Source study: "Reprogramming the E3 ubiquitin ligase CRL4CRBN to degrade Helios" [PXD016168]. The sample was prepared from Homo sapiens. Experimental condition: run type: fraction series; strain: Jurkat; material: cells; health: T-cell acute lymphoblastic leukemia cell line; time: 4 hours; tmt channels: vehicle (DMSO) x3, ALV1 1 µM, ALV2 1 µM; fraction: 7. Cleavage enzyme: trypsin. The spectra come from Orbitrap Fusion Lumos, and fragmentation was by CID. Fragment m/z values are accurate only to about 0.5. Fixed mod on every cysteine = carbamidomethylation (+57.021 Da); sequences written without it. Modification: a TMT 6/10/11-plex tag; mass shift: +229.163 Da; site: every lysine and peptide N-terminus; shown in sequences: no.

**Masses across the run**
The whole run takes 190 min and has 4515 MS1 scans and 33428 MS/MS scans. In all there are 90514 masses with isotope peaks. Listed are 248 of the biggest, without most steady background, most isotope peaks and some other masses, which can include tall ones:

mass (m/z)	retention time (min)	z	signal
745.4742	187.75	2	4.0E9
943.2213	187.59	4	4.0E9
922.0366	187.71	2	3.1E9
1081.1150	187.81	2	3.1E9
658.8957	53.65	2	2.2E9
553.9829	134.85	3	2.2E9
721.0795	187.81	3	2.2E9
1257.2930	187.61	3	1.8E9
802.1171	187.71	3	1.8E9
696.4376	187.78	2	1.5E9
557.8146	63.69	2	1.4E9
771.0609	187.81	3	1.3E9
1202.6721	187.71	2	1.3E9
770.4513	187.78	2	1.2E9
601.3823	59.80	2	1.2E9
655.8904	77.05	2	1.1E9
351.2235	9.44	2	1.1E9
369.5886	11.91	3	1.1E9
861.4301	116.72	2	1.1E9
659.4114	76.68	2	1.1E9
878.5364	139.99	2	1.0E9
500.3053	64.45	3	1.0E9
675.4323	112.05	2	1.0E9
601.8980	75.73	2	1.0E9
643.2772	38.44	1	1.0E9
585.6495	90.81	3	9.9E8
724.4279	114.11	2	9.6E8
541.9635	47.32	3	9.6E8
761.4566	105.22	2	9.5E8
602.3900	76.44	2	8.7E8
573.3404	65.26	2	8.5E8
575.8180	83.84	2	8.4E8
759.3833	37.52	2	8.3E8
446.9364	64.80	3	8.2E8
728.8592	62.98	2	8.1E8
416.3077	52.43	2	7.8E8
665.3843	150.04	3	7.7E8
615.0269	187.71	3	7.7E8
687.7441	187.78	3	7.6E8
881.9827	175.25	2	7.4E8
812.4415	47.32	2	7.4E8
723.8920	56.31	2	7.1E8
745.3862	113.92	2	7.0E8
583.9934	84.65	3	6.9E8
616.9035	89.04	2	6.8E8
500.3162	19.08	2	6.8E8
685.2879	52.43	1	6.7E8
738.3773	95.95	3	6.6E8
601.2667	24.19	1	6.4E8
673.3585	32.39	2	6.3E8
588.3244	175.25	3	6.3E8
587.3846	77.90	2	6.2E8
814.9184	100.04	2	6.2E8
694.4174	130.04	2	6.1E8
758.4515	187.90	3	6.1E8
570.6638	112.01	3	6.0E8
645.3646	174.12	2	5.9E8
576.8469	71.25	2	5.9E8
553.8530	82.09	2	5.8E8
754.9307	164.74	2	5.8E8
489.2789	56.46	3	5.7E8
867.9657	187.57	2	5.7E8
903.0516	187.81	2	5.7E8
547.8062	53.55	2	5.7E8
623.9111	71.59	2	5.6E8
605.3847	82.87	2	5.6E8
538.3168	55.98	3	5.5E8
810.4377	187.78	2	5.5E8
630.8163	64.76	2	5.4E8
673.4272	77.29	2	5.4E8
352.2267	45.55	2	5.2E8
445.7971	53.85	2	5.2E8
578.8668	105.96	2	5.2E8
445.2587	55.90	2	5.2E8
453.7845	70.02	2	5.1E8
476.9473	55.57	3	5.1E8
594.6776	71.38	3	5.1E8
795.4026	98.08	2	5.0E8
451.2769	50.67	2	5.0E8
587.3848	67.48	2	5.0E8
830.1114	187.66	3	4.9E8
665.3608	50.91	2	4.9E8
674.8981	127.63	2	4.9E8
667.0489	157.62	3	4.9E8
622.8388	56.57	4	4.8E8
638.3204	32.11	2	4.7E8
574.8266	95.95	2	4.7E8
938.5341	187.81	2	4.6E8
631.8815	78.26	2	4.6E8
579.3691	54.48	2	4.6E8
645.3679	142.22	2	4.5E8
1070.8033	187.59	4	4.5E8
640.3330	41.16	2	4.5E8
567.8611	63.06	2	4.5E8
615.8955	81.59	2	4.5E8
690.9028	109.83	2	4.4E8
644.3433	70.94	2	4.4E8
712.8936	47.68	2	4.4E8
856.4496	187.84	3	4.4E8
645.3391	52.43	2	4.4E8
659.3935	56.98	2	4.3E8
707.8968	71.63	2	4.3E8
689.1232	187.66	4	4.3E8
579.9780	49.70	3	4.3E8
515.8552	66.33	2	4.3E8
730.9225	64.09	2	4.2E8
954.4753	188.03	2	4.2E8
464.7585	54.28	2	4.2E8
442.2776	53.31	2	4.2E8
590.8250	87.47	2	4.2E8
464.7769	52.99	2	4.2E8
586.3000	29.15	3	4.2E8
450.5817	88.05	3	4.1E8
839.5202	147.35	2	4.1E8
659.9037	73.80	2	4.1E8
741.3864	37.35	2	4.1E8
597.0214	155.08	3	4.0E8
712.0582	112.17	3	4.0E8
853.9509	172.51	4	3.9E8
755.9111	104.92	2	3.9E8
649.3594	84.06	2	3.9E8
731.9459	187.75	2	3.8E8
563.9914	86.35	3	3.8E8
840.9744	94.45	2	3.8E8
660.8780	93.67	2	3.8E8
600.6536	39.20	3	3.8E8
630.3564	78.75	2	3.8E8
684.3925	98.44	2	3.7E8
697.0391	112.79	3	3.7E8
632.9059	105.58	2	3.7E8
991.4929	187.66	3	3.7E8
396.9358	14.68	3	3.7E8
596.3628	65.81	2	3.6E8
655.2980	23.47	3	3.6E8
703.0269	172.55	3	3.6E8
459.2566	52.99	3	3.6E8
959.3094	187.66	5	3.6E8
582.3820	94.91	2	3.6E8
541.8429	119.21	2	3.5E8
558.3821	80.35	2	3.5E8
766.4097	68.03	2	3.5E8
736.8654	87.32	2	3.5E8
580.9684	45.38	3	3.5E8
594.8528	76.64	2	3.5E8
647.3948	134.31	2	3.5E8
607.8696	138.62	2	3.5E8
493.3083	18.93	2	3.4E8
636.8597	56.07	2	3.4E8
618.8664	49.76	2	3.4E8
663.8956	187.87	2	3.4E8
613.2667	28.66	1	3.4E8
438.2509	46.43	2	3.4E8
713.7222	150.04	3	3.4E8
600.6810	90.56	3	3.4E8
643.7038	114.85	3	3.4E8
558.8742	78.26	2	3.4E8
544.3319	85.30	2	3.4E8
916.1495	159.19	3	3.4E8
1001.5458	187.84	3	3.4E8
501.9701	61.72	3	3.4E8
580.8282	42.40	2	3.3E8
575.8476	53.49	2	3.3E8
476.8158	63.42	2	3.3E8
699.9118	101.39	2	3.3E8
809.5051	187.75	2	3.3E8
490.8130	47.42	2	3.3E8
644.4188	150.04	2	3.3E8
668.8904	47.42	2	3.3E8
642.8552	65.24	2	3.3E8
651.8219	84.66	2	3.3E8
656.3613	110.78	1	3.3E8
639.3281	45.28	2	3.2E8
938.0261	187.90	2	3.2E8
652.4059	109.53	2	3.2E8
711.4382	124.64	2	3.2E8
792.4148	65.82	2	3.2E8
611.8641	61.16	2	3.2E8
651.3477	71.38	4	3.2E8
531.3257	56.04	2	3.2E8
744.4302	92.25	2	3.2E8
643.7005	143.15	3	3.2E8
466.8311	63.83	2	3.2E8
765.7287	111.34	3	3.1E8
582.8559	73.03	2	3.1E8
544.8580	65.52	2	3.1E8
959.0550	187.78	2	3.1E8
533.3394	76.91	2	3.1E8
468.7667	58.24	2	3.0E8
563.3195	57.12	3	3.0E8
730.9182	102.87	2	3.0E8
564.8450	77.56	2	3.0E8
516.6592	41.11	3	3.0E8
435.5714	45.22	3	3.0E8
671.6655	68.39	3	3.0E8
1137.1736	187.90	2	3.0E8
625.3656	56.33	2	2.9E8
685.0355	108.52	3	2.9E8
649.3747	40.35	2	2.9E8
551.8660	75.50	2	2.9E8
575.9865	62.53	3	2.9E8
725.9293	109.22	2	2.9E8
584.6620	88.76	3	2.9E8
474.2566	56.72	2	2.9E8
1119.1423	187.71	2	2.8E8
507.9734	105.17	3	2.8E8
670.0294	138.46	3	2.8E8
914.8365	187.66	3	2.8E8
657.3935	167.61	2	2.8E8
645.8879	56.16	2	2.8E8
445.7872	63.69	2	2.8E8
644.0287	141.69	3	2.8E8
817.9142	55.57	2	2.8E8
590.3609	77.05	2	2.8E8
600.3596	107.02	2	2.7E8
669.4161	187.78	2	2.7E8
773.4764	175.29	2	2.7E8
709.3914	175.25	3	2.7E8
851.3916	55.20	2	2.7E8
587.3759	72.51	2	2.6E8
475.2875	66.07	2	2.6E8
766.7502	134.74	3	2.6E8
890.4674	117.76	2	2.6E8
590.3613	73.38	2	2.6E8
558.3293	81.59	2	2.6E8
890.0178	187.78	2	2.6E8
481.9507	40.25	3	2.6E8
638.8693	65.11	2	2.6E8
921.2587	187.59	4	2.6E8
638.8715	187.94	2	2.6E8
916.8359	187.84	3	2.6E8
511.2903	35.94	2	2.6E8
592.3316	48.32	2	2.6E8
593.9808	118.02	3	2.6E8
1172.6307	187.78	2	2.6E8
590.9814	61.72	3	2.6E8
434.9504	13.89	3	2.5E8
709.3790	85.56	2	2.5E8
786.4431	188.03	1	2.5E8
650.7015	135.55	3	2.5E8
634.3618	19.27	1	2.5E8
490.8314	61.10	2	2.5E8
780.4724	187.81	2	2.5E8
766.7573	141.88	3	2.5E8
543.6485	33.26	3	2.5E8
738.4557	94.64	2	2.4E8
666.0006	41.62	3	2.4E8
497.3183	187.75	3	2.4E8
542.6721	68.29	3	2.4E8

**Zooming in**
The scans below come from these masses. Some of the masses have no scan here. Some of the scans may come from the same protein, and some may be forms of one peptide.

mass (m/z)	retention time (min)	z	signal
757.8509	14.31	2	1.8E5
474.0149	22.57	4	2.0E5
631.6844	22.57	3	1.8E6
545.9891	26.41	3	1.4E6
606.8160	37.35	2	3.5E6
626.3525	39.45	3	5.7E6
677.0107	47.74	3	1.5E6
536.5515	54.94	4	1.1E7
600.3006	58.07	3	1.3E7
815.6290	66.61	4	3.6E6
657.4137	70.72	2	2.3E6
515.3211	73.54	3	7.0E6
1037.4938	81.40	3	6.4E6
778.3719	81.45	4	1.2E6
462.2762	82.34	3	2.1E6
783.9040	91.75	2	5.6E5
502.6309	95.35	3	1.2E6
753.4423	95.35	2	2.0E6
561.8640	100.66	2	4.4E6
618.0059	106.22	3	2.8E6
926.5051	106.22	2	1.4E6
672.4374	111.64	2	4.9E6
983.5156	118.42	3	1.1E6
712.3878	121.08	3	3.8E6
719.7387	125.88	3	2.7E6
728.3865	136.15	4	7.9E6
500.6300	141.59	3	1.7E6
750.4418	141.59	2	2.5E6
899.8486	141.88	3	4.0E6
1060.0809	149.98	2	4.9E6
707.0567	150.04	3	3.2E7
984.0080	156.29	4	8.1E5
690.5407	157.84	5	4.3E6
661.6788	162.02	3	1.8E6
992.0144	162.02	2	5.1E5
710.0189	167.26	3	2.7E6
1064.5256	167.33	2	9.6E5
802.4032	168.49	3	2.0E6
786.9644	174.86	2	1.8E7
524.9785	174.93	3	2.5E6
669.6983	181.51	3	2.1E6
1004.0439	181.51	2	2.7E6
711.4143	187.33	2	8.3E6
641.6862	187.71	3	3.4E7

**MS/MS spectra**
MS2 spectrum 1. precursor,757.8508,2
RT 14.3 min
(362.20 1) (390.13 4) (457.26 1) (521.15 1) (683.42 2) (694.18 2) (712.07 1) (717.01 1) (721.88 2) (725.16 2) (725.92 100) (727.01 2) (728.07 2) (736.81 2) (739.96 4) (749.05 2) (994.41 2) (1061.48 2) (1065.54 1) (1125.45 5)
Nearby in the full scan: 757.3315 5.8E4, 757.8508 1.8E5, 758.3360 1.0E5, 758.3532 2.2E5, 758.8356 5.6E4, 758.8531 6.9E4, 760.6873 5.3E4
Rank 1: CPYSQEAM[Oxidation]QR, probability 0.90
Peak identities: 1125.45: y9 | 390.13: b1 | 994.41: b6 | 749.05: p-H2O^2+ | 362.20: a1

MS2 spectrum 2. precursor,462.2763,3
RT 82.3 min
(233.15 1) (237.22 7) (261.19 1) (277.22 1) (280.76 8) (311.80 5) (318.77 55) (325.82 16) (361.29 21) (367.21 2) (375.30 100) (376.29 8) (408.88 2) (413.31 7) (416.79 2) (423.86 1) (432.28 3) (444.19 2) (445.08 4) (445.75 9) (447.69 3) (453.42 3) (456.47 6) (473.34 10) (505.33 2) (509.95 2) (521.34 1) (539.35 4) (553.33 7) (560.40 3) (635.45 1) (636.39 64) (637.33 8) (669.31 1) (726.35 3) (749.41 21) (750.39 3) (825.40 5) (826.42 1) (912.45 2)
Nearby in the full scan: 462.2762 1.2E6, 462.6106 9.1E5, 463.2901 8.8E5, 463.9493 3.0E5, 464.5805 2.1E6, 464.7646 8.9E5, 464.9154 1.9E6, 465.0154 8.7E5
Rank 1: HWPVPYK, probability 0.99
Peak identities: 375.30: b4^2+ | 636.39: y3 | 318.77: y3^2+ | 749.41: b4 | 325.82: b3^2+ | 637.33: y3 iso1 | 553.33: b2 | 539.35: y2 | 750.39: b4 iso1 | 367.21: b1

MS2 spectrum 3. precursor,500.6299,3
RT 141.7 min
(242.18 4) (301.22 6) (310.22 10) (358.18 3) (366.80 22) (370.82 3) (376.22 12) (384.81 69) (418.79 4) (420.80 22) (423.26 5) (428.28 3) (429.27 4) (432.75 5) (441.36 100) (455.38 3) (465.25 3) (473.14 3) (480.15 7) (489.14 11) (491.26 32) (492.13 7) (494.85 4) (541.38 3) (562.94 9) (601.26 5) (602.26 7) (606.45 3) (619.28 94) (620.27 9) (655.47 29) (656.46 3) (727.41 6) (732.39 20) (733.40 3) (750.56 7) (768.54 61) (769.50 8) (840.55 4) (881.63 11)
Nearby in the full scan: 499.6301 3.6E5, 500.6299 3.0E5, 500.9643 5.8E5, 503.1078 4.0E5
Rank 1: VVLNILQDSNR, probability 0.99
Peak identities: 441.36: b6^2+ | 619.28: y5 | 384.81: b5^2+ | 768.54: b5 | 491.26: y4 | 655.47: b4 | 366.80: y6^2+ | 732.39: y6 | 376.22: y3 | 881.63: b6 | 310.22: y5^2+ | 562.94: b8^2+ | 620.27: y5 iso1 | 769.50: b5 iso1 | 750.56: b5-H2O | 602.26: y5-NH3 | 492.13: y4 iso1 | 601.26: y5-H2O | 423.26: y7^2+ | 733.40: y6 iso1 | 656.46: b4 iso1 | 541.38: b3 | 606.45: b9^2+ | 473.14: y4-H2O | 428.28: b2

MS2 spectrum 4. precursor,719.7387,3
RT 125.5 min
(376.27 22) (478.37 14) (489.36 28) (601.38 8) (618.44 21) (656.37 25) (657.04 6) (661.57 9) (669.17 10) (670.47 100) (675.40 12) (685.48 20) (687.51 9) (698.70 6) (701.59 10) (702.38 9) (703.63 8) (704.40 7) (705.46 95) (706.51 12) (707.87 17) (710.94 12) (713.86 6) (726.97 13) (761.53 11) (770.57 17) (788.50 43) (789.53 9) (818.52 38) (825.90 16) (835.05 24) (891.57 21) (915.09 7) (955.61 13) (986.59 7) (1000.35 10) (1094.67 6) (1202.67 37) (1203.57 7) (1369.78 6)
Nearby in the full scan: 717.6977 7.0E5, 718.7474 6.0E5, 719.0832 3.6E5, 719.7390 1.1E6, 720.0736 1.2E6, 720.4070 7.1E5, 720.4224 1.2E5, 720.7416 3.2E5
Rank 1: VSVCIPTSEHLSELK, probability 0.99
Peak identities: 670.47: b10^2+ | 705.46: y4 | 788.50: b5 | 818.52: y5 | 1202.67: b9 | 489.36: y2 | 835.05: b13^2+ | 376.27: y1 | 618.44: y3 | 891.57: b14^2+ | 685.48: y10^2+ | 770.57: b12^2+ | 825.90: b13-H2O^2+ | 478.37: y6^2+ | 955.61: y6 | 726.97: b11^2+ | 706.51: y4 iso1 | 675.40: b4 | 761.53: b12-H2O^2+ | 687.51: y4-H2O | 661.57: b10-H2O^2+ | 789.53: b5 iso1 | 601.38: y3-NH3 | 1203.57: b9 iso1 | 986.59: b7 | 915.09: y14^2+ | 713.86: p-H2O^3+ | 1369.78: y10

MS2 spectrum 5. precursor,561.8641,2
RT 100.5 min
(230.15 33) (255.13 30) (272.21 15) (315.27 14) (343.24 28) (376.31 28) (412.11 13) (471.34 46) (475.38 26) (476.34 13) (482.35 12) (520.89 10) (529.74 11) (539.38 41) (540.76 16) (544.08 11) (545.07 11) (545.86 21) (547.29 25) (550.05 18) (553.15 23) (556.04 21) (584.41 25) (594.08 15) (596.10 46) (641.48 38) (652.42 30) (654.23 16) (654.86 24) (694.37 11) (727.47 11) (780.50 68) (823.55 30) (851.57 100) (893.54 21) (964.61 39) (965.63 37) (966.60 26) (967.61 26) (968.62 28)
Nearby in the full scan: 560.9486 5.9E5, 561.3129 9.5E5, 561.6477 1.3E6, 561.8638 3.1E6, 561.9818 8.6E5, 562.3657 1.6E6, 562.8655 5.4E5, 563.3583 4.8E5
Rank 1: LQIGPIPR, probability 0.99
Peak identities: 851.57: b6 | 780.50: y7 | 471.34: b2 | 539.38: y5 | 641.48: b4 | 255.13: y2-NH3 | 652.42: y6 | 343.24: b1 | 584.41: b3 | 553.15: p-H2O^2+ | 272.21: y2 | 315.27: a1 | 482.35: y4

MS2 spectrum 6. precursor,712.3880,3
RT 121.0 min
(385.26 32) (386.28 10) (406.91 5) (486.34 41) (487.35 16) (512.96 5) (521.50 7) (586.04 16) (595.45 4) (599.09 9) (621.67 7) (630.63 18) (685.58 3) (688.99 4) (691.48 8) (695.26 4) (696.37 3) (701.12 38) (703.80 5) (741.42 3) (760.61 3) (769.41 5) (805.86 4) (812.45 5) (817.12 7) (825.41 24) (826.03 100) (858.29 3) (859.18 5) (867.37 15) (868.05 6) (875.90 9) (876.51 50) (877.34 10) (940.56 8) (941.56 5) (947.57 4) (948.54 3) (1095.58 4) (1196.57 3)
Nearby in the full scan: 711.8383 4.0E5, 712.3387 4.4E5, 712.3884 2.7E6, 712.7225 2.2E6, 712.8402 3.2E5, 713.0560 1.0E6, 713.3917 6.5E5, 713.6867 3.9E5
Rank 1: VLGQNAQTM[Oxidation]AYNITPLR, probability 0.99
Peak identities: 876.51: y7 | 486.34: y4 | 385.26: y3 | 825.41: b13^2+ | 630.63: b10^2+ | 487.35: y4 iso1 | 586.04: b9-H2O^2+ | 867.37: b14-H2O^2+ or b14-NH3^2+ | 877.34: y7 iso1 | 386.28: y3 iso1 | 875.90: b14^2+ | 940.56: b7 | 521.50: b8^2+ | 812.45: b6 | 941.56: b7 iso1 | 947.57: y8 | 688.99: y12-H2O^2+ | 741.42: b5 | 948.54: y8 iso1

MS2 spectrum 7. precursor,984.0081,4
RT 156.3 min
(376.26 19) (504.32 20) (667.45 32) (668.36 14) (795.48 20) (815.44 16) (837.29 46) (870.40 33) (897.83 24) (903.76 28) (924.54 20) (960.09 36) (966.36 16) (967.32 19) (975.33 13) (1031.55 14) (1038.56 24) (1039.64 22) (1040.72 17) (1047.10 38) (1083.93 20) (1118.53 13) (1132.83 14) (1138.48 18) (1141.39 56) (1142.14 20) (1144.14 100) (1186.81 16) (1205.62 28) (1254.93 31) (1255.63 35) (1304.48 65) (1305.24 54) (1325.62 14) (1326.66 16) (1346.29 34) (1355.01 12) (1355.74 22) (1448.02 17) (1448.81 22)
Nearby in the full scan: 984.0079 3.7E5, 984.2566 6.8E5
Rank 1: GLAAPSNLSMNQTLEGHSGSVQVVTWNEQYQK as its M+1 isotope, probability 0.80
Peak identities: 1144.14: y18-H2O^2+ | 1304.48: b24^2+ | 1141.39: b21^2+ | 667.45: y3 | 1254.93: b23^2+ | 1038.56: y6 | 795.48: y4 | 504.32: y2 | 924.54: y5 | 376.26: y1 | 1448.02: b26^2+ | 668.36: y3 iso1 | 1031.55: y25^3+ | 1325.62: y8 | 1355.01: b25^2+

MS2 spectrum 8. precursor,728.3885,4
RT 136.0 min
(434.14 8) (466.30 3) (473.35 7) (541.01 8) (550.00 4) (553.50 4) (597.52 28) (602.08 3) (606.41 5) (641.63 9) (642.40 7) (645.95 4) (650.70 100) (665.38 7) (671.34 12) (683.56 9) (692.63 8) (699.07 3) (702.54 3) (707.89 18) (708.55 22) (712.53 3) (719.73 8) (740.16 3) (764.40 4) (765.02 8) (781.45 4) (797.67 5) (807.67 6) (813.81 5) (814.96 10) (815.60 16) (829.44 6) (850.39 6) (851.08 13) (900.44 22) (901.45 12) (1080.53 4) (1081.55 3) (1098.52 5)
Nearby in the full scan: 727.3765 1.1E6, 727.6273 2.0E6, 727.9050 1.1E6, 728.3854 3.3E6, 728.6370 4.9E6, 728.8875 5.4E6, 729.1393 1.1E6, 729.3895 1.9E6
Rank 1: YCFEAPTLATLDPPHTVHSAPK, probability 0.99
Peak identities: 650.70: y10^2+ | 900.44: b5 | 707.89: y11^2+ | 901.45: b5 iso1 | 671.34: y17^3+ | 814.96: y13^2+ | 692.63: b10^2+ | 473.35: y2 | 829.44: b4 | 1098.52: b7 | 764.40: y12^2+ | 1080.53: b7-H2O | 1081.55: b7-H2O iso1

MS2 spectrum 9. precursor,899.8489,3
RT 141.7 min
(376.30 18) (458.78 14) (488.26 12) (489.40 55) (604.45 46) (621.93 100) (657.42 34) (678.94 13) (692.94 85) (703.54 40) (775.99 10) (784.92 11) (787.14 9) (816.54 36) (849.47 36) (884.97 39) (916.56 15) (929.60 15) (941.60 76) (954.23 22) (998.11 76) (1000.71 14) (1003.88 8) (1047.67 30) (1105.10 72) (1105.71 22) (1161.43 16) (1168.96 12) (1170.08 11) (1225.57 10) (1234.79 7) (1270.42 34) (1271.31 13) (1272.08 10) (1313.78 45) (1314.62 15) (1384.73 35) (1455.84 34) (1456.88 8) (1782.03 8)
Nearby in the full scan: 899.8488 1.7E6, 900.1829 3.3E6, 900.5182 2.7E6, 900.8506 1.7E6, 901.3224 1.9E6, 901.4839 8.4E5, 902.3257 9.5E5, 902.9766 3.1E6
Rank 1: EEAKPGGDAAPSEALLVDIK, probability 0.99
Peak identities: 621.93: b8^2+ | 692.94: y11^2+ or b10^2+ | 998.11: b16^2+ | 941.60: b15^2+ | 1105.10: b18^2+ | 489.40: y2 | 604.45: y3 | 1313.78: y10 | 703.54: y4 | 884.97: b14^2+ | 849.47: b13^2+ | 816.54: y5 | 1384.73: b10 or y11 | 657.42: y10^2+ or b9^2+ | 1455.84: y12 | 1047.67: b17^2+ | 1105.71: y18^2+ | 376.30: y1 | 1161.43: y19-H2O^2+ or b19^2+ | 929.60: y6 | 916.56: b4 | 1314.62: y10 iso1 | 458.78: b4^2+ | 1000.71: y7 | 488.26: b2 | 784.92: b12^2+ | 1225.57: b8-NH3 | 775.99: b12-H2O^2+ | 1456.88: y12 iso1 | 1782.03: y16

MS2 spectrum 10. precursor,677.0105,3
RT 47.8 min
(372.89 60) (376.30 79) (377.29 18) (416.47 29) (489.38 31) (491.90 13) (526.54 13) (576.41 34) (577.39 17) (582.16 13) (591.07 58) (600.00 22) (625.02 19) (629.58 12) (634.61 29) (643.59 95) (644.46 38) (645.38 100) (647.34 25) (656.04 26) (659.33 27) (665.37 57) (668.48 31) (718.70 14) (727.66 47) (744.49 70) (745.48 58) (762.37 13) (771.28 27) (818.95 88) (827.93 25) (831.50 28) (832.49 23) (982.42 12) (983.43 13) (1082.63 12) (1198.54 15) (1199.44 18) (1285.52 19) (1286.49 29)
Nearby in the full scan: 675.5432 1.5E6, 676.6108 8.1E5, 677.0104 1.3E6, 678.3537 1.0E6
Rank 1: STSMDSGSSESPASLK, probability 0.90
Peak identities: 643.59: b11^2+ | 376.30: y1 | 744.49: y5 | 372.89: y5^2+ | 727.66: b13^2+ | 576.41: y3 | 489.38: y2 | 416.47: y6^2+ | 831.50: y6 | 771.28: b14^2+ | 647.34: y4 | 600.00: b10^2+ | 1285.52: b11 | 377.29: y1 iso1 | 577.39: y3 iso1 | 1198.54: b10 | 491.90: b8^2+ | 982.42: b8

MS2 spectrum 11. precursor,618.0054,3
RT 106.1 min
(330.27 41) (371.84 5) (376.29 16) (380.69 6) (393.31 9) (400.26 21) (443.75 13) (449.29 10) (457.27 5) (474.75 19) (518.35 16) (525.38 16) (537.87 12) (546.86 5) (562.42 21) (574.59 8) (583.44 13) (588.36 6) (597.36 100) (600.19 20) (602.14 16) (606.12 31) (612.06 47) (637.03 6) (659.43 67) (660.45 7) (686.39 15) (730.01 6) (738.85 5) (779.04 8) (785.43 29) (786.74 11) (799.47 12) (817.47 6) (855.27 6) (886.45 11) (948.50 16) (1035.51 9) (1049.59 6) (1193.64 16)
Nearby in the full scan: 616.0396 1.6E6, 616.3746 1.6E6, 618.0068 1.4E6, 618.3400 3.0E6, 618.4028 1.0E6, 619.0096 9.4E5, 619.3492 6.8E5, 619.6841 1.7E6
Rank 1: ADGGGVVYSGTPWK, probability 0.99
Peak identities: 597.36: b11^2+ | 659.43: y3 | 612.06: p-H2O^3+ | 330.27: y3^2+ | 785.43: b7 | 562.42: y2 | 474.75: b8^2+ | 376.29: y1 | 1193.64: b11 | 518.35: b9^2+ | 525.38: y7-H2O^2+ | 948.50: b8 | 686.39: b6 | 799.47: y5-H2O | 537.87: b10-H2O^2+ | 886.45: y6-H2O | 393.31: b7^2+ | 1035.51: b9 | 660.45: y3 iso1 | 588.36: b11-H2O^2+ | 817.47: y5 | 730.01: b13-H2O^2+ | 1049.59: y7-H2O | 380.69: y4^2+ | 637.03: b12-H2O^2+ | 738.85: b13^2+ | 546.86: b10^2+

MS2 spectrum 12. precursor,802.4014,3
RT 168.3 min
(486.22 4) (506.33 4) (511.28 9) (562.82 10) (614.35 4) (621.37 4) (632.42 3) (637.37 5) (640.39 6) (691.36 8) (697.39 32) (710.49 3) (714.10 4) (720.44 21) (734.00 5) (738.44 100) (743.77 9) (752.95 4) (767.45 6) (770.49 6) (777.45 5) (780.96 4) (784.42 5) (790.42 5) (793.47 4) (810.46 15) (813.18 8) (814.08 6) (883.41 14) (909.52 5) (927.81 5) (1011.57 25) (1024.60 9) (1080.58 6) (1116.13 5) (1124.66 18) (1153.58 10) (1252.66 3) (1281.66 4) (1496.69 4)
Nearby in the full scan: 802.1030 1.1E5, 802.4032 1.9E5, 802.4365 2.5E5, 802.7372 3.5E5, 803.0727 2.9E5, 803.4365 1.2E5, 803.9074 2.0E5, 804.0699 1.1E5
Rank 1: FEDVYQLQEDVLGEGAHAR, probability 0.99
Peak identities: 697.39: y7 | 1011.57: b6 | 720.44: b4 | 1124.66: b7 | 810.46: y8 | 883.41: b5 or b13^2+ | 562.82: y15^3+ or b7^2+ | 1153.58: y11 | 511.28: y5 | 1024.60: y10 | 691.36: b9^2+ | 1080.58: b17^2+ | 640.39: y6 | 1116.13: b18^2+ | 909.52: y9 | 1281.66: y12 | 621.37: b3 | 752.95: y14-H2O^2+ | 1496.69: b10 | 506.33: b2 | 793.47: y8-NH3 | 632.42: y12-H2O^2+ | 1252.66: b8

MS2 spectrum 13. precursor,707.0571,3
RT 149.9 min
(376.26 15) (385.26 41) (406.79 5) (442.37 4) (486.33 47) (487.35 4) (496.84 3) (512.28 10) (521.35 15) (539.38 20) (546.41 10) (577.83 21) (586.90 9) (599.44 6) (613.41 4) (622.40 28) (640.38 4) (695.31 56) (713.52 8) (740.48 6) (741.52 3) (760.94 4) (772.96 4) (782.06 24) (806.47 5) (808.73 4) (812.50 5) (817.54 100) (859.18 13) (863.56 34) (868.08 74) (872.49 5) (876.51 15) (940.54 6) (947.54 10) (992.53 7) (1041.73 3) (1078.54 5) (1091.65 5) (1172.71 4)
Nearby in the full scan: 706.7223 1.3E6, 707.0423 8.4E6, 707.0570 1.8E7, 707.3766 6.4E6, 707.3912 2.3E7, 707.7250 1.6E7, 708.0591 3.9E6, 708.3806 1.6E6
Compared with scan 6, the neutral mass is about 15.99 Da lighter. Recurring here: that scan's b6, b7, b8^2+, y3, y4, y7 and y8. Shifted by that mass, divided by the ion's charge: that scan's b10^2+ to 622.40, b13^2+ to 817.54, b14^2+ to 868.08.
Rank 1: VLGQNAQTMAYNITPLR, probability 0.99
Peak identities: 817.54: b13^2+ | 868.08: b14^2+ | 486.33: y4 | 385.26: y3 | 622.40: b10^2+ | 577.83: b9-H2O^2+ | 521.35: b8^2+ | 876.51: y7 | 859.18: b14-H2O^2+ | 512.28: b8-H2O^2+ | 947.54: y8 | 586.90: b9^2+ | 713.52: y6 | 599.44: y5 | 940.54: b7 | 1078.54: y9 | 812.50: b6 | 613.41: b10-H2O^2+ | 487.35: y4 iso1 | 760.94: b12^2+ | 1172.71: b9 | 442.37: b2 | 1041.73: b8

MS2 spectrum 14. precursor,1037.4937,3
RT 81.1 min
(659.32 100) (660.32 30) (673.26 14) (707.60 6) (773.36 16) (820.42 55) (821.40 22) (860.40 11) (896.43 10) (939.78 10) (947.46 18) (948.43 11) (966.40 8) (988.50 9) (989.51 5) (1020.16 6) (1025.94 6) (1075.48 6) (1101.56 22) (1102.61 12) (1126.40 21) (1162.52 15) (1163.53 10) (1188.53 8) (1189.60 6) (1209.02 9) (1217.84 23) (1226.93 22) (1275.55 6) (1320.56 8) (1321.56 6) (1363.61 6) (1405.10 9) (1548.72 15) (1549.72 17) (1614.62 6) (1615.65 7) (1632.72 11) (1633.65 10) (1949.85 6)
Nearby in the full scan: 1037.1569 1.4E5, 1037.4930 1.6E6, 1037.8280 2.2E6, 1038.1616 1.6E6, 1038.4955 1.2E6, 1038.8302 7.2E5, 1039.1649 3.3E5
Rank 1: DEQAFPALSSSSVNQSASQSSNPCVQR, probability 0.99
Peak identities: 659.32: y5 | 820.42: b5 | 660.32: y5 iso1 | 1217.84: b22-H2O^2+ | 1226.93: b22^2+ | 1101.56: b8 | 821.40: b5 iso1 | 1126.40: b20^2+ | 947.46: y8 | 1549.72: b13 iso1 | 773.36: y6 | 1162.52: y10 | 1548.72: b13 | 673.26: b4 | 1102.61: b8 iso1 | 948.43: y8 iso1 | 860.40: y7 | 1163.53: y10 iso1 | 896.43: b15^2+ | 939.78: b16^2+ | 988.50: b7 | 1405.10: b25^2+ | 1188.53: b9 | 1320.56: y12 | 1321.56: y12 iso1 | 1275.55: b10 | 1075.48: y9 | 1189.60: b9 iso1 | 989.51: b7 iso1

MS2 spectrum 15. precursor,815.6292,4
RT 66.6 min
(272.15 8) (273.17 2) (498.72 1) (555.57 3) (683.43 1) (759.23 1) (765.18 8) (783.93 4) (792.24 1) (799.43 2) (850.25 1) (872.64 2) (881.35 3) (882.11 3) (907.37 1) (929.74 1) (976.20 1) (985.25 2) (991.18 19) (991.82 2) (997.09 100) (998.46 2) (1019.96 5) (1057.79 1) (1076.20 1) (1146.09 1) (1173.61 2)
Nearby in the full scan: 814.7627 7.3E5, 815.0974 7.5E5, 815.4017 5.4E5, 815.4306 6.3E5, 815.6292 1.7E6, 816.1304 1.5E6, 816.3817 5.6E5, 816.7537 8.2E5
Rank 1: none found

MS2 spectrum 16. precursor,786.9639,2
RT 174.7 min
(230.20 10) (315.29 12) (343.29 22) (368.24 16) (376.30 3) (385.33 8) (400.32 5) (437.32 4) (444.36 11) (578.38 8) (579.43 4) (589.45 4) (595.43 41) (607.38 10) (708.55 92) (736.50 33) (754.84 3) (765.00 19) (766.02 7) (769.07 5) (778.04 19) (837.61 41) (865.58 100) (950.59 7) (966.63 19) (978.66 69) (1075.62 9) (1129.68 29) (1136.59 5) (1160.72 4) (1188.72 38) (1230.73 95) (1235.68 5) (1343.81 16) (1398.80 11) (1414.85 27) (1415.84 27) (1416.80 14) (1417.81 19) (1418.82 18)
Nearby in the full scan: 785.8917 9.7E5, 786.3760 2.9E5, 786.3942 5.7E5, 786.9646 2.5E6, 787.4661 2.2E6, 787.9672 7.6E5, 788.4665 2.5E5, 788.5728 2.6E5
Rank 1: ITYEEIPLPIR, probability 0.99
Peak identities: 865.58: b5 | 1230.73: y10 | 708.55: y6 | 978.66: b6 | 595.43: y5 | 837.61: y7 | 1188.72: b8 | 736.50: b4 | 1129.68: y9 | 343.29: b1 | 966.63: y8 | 778.04: p-H2O^2+ | 368.24: y3-NH3 | 315.29: a1 | 1398.80: b10 | 444.36: b2 | 607.38: b3 | 1075.62: b7 | 385.33: y3 | 578.38: y5-NH3 | 950.59: a6 | 1160.72: a8 | 589.45: b3-H2O

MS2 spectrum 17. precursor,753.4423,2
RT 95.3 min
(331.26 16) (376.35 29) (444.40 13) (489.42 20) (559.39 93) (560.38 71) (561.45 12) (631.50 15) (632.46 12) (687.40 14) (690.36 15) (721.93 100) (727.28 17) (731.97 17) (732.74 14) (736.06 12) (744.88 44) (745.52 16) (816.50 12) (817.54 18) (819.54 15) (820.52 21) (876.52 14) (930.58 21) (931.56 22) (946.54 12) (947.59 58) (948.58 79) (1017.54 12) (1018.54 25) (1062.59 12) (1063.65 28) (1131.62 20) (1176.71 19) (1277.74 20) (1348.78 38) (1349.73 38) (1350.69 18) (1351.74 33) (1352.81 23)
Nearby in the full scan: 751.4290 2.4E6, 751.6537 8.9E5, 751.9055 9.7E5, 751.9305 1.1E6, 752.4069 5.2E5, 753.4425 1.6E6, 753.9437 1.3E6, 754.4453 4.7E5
Rank 1: TIDQGMAALK, probability 0.99
Peak identities: 559.39: b3 | 947.59: y7 | 744.88: p-H2O^2+ | 376.35: y1 | 930.58: y7-NH3 | 489.42: y2 | 331.26: b1 | 631.50: y4 | 819.54: y6 | 687.40: b4 | 444.40: b2 | 946.54: b7 | 1062.59: y8 | 1017.54: b8

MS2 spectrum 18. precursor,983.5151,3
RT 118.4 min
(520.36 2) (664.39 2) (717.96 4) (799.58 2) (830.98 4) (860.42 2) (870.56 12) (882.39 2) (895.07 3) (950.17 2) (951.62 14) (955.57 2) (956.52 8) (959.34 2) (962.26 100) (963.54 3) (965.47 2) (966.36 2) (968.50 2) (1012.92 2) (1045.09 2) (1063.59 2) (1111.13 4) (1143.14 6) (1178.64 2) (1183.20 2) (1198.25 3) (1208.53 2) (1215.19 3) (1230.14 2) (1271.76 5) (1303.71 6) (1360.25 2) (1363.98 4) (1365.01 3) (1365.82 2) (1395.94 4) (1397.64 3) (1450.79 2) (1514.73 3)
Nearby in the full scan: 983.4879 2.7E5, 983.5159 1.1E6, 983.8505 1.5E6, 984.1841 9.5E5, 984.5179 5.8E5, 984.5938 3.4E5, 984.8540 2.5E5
Rank 1: IFSSPVGCKPEQQMM[Oxidation]YAGSK, probability 0.45 or IFSSPVGCKPEQQM[Oxidation]MYAGSK, probability 0.45
Peak identities, assuming the first: 1303.71: y19^2+ | 1143.14: y16^2+ | 717.96: b9^2+ | 830.98: b11^2+ | 895.07: b12^2+ | 1514.73: y11 | 1215.19: b17^2+ | 520.36: y3 | 1230.14: y18^2+ | 664.39: b4 | 950.17: b13-H2O^2+ | 860.42: b6

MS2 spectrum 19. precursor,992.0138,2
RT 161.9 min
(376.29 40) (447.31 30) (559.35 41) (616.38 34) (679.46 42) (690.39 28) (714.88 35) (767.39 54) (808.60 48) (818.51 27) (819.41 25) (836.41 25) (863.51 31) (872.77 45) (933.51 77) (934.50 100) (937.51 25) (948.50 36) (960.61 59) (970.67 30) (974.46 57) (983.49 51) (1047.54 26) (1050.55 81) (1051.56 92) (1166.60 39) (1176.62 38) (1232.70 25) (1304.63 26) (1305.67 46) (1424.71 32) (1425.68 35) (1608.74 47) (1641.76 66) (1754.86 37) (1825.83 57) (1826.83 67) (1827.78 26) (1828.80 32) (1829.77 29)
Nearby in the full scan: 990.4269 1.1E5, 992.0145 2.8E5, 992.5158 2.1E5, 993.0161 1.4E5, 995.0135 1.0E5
Rank 1: LSEMQDLEETMAK, probability 0.99
Peak identities: 1050.55: y7 | 933.51: b6 | 983.49: p-H2O^2+ | 808.60: y5 | 679.46: y4 | 559.35: b3 | 376.29: y1 | 1425.68: y10 iso1 | 1424.71: y10 | 447.31: y2 | 690.39: b4 | 818.51: b5 | 1304.63: b9 | 937.51: y6

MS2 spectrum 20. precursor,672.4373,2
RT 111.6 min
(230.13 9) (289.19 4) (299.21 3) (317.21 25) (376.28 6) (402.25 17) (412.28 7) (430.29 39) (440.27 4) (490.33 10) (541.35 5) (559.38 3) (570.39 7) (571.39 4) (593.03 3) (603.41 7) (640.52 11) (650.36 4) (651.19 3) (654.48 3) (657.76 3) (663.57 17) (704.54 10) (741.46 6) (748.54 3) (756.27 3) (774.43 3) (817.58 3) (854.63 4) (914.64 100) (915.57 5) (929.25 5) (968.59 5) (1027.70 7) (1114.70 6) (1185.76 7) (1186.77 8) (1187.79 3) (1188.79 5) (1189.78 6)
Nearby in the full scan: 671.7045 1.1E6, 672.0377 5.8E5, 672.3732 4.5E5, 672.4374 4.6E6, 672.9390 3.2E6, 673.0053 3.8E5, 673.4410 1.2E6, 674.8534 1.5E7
Rank 1: IPSITLNK, probability 0.75 or ISPITLNK, probability 0.20
Peak identities, assuming the first: 663.57: p-H2O^2+ | 640.52: b4 | 490.33: y2 | 704.54: y4 | 412.28: a2 | 603.41: y3 | 376.28: y1 | 741.46: b5 | 968.59: b7 | 854.63: b6 | 440.27: b2 | 817.58: y5

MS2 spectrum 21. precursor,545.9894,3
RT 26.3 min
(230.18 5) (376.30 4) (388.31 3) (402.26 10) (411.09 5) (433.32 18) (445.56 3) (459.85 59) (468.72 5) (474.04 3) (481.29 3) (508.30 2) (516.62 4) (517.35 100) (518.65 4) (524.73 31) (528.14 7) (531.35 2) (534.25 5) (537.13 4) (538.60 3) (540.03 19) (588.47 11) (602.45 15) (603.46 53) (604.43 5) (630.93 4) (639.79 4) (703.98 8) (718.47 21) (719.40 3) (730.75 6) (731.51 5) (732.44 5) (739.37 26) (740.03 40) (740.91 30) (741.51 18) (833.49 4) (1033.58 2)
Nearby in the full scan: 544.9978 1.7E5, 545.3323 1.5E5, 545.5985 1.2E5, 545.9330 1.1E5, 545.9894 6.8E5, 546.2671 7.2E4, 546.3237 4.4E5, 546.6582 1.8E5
Rank 1: KSEDDGIGK, probability 0.99
Peak identities: 517.35: b5^2+ | 459.85: b4^2+ | 603.46: y4 | 718.47: y5 | 540.03: p-H2O^3+ | 433.32: y2 | 602.45: b7^2+ | 402.26: b3^2+ | 604.43: y4 iso1 | 833.49: y6 | 376.30: y1 | 630.93: b8^2+ | 719.40: y5 iso1 | 1033.58: b5 | 508.30: b5-H2O^2+

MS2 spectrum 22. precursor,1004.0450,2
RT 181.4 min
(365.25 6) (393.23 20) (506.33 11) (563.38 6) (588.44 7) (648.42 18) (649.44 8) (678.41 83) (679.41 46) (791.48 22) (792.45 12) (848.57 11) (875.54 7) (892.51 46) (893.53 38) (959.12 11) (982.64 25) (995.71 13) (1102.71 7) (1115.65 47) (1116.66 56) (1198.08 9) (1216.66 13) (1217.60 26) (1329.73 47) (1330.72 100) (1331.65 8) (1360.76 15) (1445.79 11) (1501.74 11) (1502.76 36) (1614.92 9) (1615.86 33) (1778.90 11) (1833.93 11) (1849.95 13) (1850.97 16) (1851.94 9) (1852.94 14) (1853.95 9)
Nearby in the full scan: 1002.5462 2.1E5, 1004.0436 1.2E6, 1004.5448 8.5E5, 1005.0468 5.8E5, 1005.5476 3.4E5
Rank 1: YLGDLTPLQESCLIR, probability 0.99
Peak identities: 678.41: b4 | 1329.73: y11 | 1115.65: y9 | 679.41: b4 iso1 | 892.51: b6 | 791.48: b5 | 393.23: b1 | 648.42: y5 | 1216.66: y10 | 792.45: b5 iso1 | 506.33: b2 | 1501.74: y13 | 1614.92: y14 | 649.44: y5 iso1 | 1102.71: b8 | 875.54: b6-NH3 | 365.25: a1 | 563.38: b3

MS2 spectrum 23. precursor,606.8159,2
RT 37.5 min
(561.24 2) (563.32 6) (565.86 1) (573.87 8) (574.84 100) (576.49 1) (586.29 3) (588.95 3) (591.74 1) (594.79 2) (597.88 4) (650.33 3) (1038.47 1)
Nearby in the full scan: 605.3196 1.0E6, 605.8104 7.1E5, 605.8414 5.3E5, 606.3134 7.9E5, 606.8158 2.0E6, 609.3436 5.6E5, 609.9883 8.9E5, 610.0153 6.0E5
Rank 1: AFDM[Oxidation]ISQR, probability 0.90
Peak identities: 563.32: b3 | 597.88: p-H2O^2+ | 650.33: y5 | 1038.47: b7

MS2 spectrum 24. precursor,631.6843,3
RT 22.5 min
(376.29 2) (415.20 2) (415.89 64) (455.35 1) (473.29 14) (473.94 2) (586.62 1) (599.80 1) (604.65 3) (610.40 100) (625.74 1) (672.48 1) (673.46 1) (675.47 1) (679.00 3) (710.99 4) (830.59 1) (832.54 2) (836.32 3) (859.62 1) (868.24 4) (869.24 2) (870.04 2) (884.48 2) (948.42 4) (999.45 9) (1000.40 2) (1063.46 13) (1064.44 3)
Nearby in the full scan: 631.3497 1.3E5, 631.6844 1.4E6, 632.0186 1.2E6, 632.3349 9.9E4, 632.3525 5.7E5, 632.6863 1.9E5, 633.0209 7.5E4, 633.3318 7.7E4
Rank 1: AGDVNM[Oxidation]DDPKK, probability 0.99
Peak identities: 415.89: y3^2+ | 473.29: b3 | 1063.46: b8 | 710.99: y8^2+ | 948.42: b7 | 604.65: y6^2+ | 1064.44: b8 iso1 | 376.29: y1 | 830.59: y3

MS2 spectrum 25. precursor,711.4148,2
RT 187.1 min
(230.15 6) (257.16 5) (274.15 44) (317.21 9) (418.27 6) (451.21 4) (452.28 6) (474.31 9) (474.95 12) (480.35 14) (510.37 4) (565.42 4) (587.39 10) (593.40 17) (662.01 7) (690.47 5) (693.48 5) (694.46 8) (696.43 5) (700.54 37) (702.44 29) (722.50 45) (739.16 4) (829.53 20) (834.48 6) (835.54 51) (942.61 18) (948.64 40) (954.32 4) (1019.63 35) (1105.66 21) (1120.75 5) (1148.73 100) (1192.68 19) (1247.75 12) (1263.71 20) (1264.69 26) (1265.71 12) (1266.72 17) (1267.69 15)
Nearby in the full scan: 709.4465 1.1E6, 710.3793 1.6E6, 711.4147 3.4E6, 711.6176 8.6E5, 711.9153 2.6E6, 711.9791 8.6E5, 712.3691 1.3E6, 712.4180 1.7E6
Rank 1: SYLEILAEVR, probability 0.99
Peak identities: 1148.73: b8 | 835.54: b5 | 722.50: b4 | 274.15: y2 | 948.64: b6 | 700.54: y6 | 1019.63: b7 | 702.44: p-H2O^2+ | 1105.66: y9 | 829.53: y7 | 942.61: y8 | 593.40: b3 | 480.35: b2 | 1247.75: b9 | 587.39: y5 | 474.31: y4 | 317.21: b1 | 694.46: a4 | 452.28: a2 | 1120.75: a8 | 257.16: y2-NH3 | 565.42: a3

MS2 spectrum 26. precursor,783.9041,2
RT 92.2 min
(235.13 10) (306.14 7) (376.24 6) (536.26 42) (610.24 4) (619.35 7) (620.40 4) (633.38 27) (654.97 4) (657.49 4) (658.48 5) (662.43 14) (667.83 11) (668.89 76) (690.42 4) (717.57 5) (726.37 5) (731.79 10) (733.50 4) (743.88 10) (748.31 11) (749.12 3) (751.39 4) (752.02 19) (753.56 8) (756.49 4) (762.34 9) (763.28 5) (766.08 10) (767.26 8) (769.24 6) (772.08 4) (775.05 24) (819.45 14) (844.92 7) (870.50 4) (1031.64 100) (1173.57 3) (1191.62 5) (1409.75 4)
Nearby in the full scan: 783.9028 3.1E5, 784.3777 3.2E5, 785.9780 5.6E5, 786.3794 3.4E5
Rank 1: YILAEPDPHAPD, probability 0.99
Peak identities: 1031.64: b7 | 668.89: b10^2+ | 536.26: y5 | 633.38: b9^2+ or y6-H2O | 775.05: p-H2O^2+ | 662.43: a4 | 819.45: b5 | 748.31: y7 | 619.35: b3 | 717.57: b11^2+ | 690.42: b4 | 620.40: b3 iso1 | 749.12: y7 iso1

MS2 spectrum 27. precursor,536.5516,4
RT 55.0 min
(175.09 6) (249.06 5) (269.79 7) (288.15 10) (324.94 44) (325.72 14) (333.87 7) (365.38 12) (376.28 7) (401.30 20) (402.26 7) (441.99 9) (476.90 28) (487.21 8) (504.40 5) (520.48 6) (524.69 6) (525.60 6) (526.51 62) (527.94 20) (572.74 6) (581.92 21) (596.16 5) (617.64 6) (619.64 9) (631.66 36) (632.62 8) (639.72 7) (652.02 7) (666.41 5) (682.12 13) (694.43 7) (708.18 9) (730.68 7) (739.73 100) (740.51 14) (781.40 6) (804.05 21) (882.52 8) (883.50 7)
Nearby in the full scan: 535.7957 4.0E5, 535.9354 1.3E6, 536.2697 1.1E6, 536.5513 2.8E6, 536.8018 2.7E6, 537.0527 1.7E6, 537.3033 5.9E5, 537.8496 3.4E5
Rank 1: EQPRPDVPITDQHILR, probability 0.99
Peak identities: 739.73: b11^2+ | 526.51: b7^2+ | 631.66: b9^2+ | 476.90: b6^2+ | 581.92: b13^3+ | 401.30: y3 | 682.12: b10^2+ | 288.15: y2 | 619.64: b14^3+ | 441.99: y7^2+ | 882.52: y7 | 487.21: b2 | 402.26: y3 iso1 | 269.79: y4^2+ | 333.87: y5^2+ | 781.40: y6 | 175.09: y1 | 666.41: y5

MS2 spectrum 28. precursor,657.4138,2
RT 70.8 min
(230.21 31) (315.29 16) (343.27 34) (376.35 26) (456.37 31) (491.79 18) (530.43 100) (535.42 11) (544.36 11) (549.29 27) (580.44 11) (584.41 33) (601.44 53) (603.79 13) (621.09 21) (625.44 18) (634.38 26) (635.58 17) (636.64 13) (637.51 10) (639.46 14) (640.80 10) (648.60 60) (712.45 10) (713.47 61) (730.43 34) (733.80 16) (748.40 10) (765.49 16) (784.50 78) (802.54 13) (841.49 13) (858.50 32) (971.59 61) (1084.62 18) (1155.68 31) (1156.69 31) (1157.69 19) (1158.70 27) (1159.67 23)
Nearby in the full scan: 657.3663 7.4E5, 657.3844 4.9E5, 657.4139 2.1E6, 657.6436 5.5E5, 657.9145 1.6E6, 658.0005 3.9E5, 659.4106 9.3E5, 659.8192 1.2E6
Rank 1: LLQEAPGK, probability 0.99
Peak identities: 530.43: y3 | 784.50: b5 | 713.47: b4 | 971.59: y7 | 648.60: p-H2O^2+ | 601.44: y4 | 343.27: b1 | 730.43: y5 | 584.41: b3 | 858.50: y6 | 456.37: b2 | 376.35: y1 | 315.29: a1 | 841.49: y6-NH3 | 712.45: y5-H2O

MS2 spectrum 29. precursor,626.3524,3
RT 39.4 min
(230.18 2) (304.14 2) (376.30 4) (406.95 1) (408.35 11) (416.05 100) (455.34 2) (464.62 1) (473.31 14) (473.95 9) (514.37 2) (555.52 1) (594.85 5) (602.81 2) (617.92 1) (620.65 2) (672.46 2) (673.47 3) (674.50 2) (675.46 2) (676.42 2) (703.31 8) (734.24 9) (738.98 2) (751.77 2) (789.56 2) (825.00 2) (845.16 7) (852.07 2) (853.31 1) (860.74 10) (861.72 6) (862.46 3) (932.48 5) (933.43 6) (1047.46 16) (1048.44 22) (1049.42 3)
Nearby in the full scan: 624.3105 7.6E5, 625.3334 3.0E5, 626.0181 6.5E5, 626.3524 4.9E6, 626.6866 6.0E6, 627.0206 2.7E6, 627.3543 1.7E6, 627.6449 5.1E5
Relative to scan 24, this peptide measures about 16.00 Da lighter. Recurring here: scan 24's b3, y1 and y3^2+. Moved by the same mass, divided by the ion's charge: that scan's b7 to 932.48, b8 to 1047.46, y8^2+ to 703.31.
Rank 1: AGDVNMDDPKK, probability 0.90
Peak identities: 416.05: y3^2+ | 1047.46: b8 | 473.31: b3 | 703.31: y8^2+ | 932.48: b7 | 376.30: y1 | 455.34: b3-H2O | 620.65: p-H2O^3+

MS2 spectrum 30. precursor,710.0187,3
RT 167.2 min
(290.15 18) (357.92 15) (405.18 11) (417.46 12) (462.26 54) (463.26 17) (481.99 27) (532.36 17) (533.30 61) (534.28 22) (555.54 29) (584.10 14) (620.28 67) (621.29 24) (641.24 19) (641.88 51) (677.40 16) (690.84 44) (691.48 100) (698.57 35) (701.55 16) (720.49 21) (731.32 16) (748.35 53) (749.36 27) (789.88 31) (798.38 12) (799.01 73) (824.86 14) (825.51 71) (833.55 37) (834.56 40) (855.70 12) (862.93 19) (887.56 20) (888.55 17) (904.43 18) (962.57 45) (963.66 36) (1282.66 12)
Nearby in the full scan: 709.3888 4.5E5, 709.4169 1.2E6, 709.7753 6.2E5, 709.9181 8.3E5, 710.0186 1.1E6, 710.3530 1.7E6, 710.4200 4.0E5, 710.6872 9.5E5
Rank 1: TEFLIEFDGVQSAGDDR, probability 0.99
Peak identities: 620.28: y6 | 533.30: y5 | 462.26: y4 | 748.35: y7 | 962.57: b6 | 690.84: b10^2+ | 833.55: b5 | 555.54: b7^2+ | 749.36: y7 iso1 | 481.99: b6^2+ | 621.29: y6 iso1 | 534.28: y5 iso1 | 720.49: b4 | 862.93: b14^2+ | 641.24: b9^2+ | 290.15: y2 | 904.43: y9 | 463.26: y4 iso1 | 731.32: y7-NH3 | 584.10: y11^2+ | 798.38: b12^2+ | 417.46: b5^2+ | 405.18: y3

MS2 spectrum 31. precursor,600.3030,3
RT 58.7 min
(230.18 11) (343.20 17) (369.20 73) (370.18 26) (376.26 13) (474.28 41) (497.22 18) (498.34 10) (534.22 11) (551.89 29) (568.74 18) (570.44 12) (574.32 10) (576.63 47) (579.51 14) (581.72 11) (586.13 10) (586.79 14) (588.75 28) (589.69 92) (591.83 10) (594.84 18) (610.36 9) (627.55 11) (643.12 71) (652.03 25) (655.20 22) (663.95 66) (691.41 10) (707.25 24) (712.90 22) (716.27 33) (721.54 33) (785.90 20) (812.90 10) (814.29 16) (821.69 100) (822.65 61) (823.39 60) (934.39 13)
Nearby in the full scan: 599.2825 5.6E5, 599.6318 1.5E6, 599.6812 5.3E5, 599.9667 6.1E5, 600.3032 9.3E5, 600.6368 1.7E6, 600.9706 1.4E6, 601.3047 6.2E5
Rank 1: LPECGSGDGSLQPPR, probability 0.90
Peak identities: 369.20: y3 | 716.27: b12^2+ | 551.89: b9^2+ | 370.18: y3 iso1 | 652.03: b11^2+ | 497.22: y4 | 343.20: b1 | 812.90: b14^2+ | 610.36: y5

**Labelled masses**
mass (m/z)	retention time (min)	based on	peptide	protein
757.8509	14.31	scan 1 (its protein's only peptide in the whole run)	CPYSQEAM[Oxidation]QR	ADAT1 (rests on one peptide)
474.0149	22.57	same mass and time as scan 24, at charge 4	AGDVNM[Oxidation]DDPKK	GTSE1
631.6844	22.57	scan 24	AGDVNM[Oxidation]DDPKK	GTSE1
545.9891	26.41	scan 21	KSEDDGIGK	UBE2Q1
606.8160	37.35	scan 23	AFDM[Oxidation]ISQR	GIPC1
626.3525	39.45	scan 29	AGDVNMDDPKK	GTSE1
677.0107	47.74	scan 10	STSMDSGSSESPASLK	ITSN1
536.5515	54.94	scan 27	EQPRPDVPITDQHILR	ZC3H12A
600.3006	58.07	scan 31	LPECGSGDGSLQPPR	POLRMT
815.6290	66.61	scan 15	unknown	-
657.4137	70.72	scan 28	LLQEAPGK	POLRMT
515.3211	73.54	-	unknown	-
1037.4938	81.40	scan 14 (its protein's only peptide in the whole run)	DEQAFPALSSSSVNQSASQSSNPCVQR	OTUD4 (rests on one peptide)
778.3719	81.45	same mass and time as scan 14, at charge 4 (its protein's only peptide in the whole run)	DEQAFPALSSSSVNQSASQSSNPCVQR	OTUD4 (rests on one peptide)
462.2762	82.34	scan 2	HWPVPYK	CLN5
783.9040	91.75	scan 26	YILAEPDPHAPD	ASH2L
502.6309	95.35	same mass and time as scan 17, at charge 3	TIDQGMAALK	YTHDF2
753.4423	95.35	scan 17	TIDQGMAALK	YTHDF2
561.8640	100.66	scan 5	LQIGPIPR	CKAP2L
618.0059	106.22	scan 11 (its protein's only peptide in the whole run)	ADGGGVVYSGTPWK	TENT4B (rests on one peptide)
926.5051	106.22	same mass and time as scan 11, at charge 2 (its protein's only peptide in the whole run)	ADGGGVVYSGTPWK	TENT4B (rests on one peptide)
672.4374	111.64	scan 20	IPSITLNK (uncertain)	SNRNP48, if the peptide is right
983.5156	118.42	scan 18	IFSSPVGCKPEQQMM[Oxidation]YAGSK (site uncertain)	GMFG (or a close relative)
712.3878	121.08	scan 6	VLGQNAQTM[Oxidation]AYNITPLR	CSDE1
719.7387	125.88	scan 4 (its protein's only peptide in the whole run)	VSVCIPTSEHLSELK	ZNF280D (rests on one peptide)
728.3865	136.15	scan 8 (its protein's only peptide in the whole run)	YCFEAPTLATLDPPHTVHSAPK	RAD54B (rests on one peptide)
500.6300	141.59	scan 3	VVLNILQDSNR	CKAP2L
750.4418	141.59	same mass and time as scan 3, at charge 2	VVLNILQDSNR	CKAP2L
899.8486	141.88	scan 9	EEAKPGGDAAPSEALLVDIK	GTSE1
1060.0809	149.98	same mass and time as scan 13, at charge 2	VLGQNAQTMAYNITPLR	CSDE1
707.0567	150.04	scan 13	VLGQNAQTMAYNITPLR	CSDE1
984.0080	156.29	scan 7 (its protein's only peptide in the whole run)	GLAAPSNLSMNQTLEGHSGSVQVVTWNEQYQK as its M+1 isotope (uncertain)	WDR35, if the peptide is right (rests on one peptide)
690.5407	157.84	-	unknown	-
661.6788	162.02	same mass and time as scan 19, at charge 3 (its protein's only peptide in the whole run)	LSEMQDLEETMAK	CEP135 (rests on one peptide)
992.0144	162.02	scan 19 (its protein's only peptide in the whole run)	LSEMQDLEETMAK	CEP135 (rests on one peptide)
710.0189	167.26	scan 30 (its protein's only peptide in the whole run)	TEFLIEFDGVQSAGDDR	SPAST (rests on one peptide)
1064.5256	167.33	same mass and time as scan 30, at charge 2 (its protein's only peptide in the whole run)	TEFLIEFDGVQSAGDDR	SPAST (rests on one peptide)
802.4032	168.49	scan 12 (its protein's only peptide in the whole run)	FEDVYQLQEDVLGEGAHAR	MKNK2 (rests on one peptide)
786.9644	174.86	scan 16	ITYEEIPLPIR	CLN5
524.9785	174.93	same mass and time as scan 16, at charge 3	ITYEEIPLPIR	CLN5
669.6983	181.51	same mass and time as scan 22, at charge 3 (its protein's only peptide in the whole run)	YLGDLTPLQESCLIR	SEC14L1 (rests on one peptide)
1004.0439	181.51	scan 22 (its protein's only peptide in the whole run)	YLGDLTPLQESCLIR	SEC14L1 (rests on one peptide)
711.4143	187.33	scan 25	SYLEILAEVR	SNRNP48
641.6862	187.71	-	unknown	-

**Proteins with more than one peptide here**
- Scans 2 and 16: 2 peptides of Bis(monoacylglycero)phosphate synthase CLN5 (CLN5, O75503). These scans cover residues 52-58 and 341-351 of its 358 residues.
- Scans 3 and 5: 2 peptides of Cytoskeleton-associated protein 2-like (CKAP2L, Q8IYA6). These scans cover residues 594-604 and 664-671 of its 745 residues.
- Scans 9, 24 and 29: 2 peptides of G2 and S phase-expressed protein 1 (GTSE1, Q9NYZ3). These scans cover residues 15-25 and 630-649 of its 739 residues.
- Scans 28 and 31: 2 peptides of DNA-directed RNA polymerase, mitochondrial (POLRMT, O00411). These scans cover residues 91-105 and 194-201 of its 1230 residues.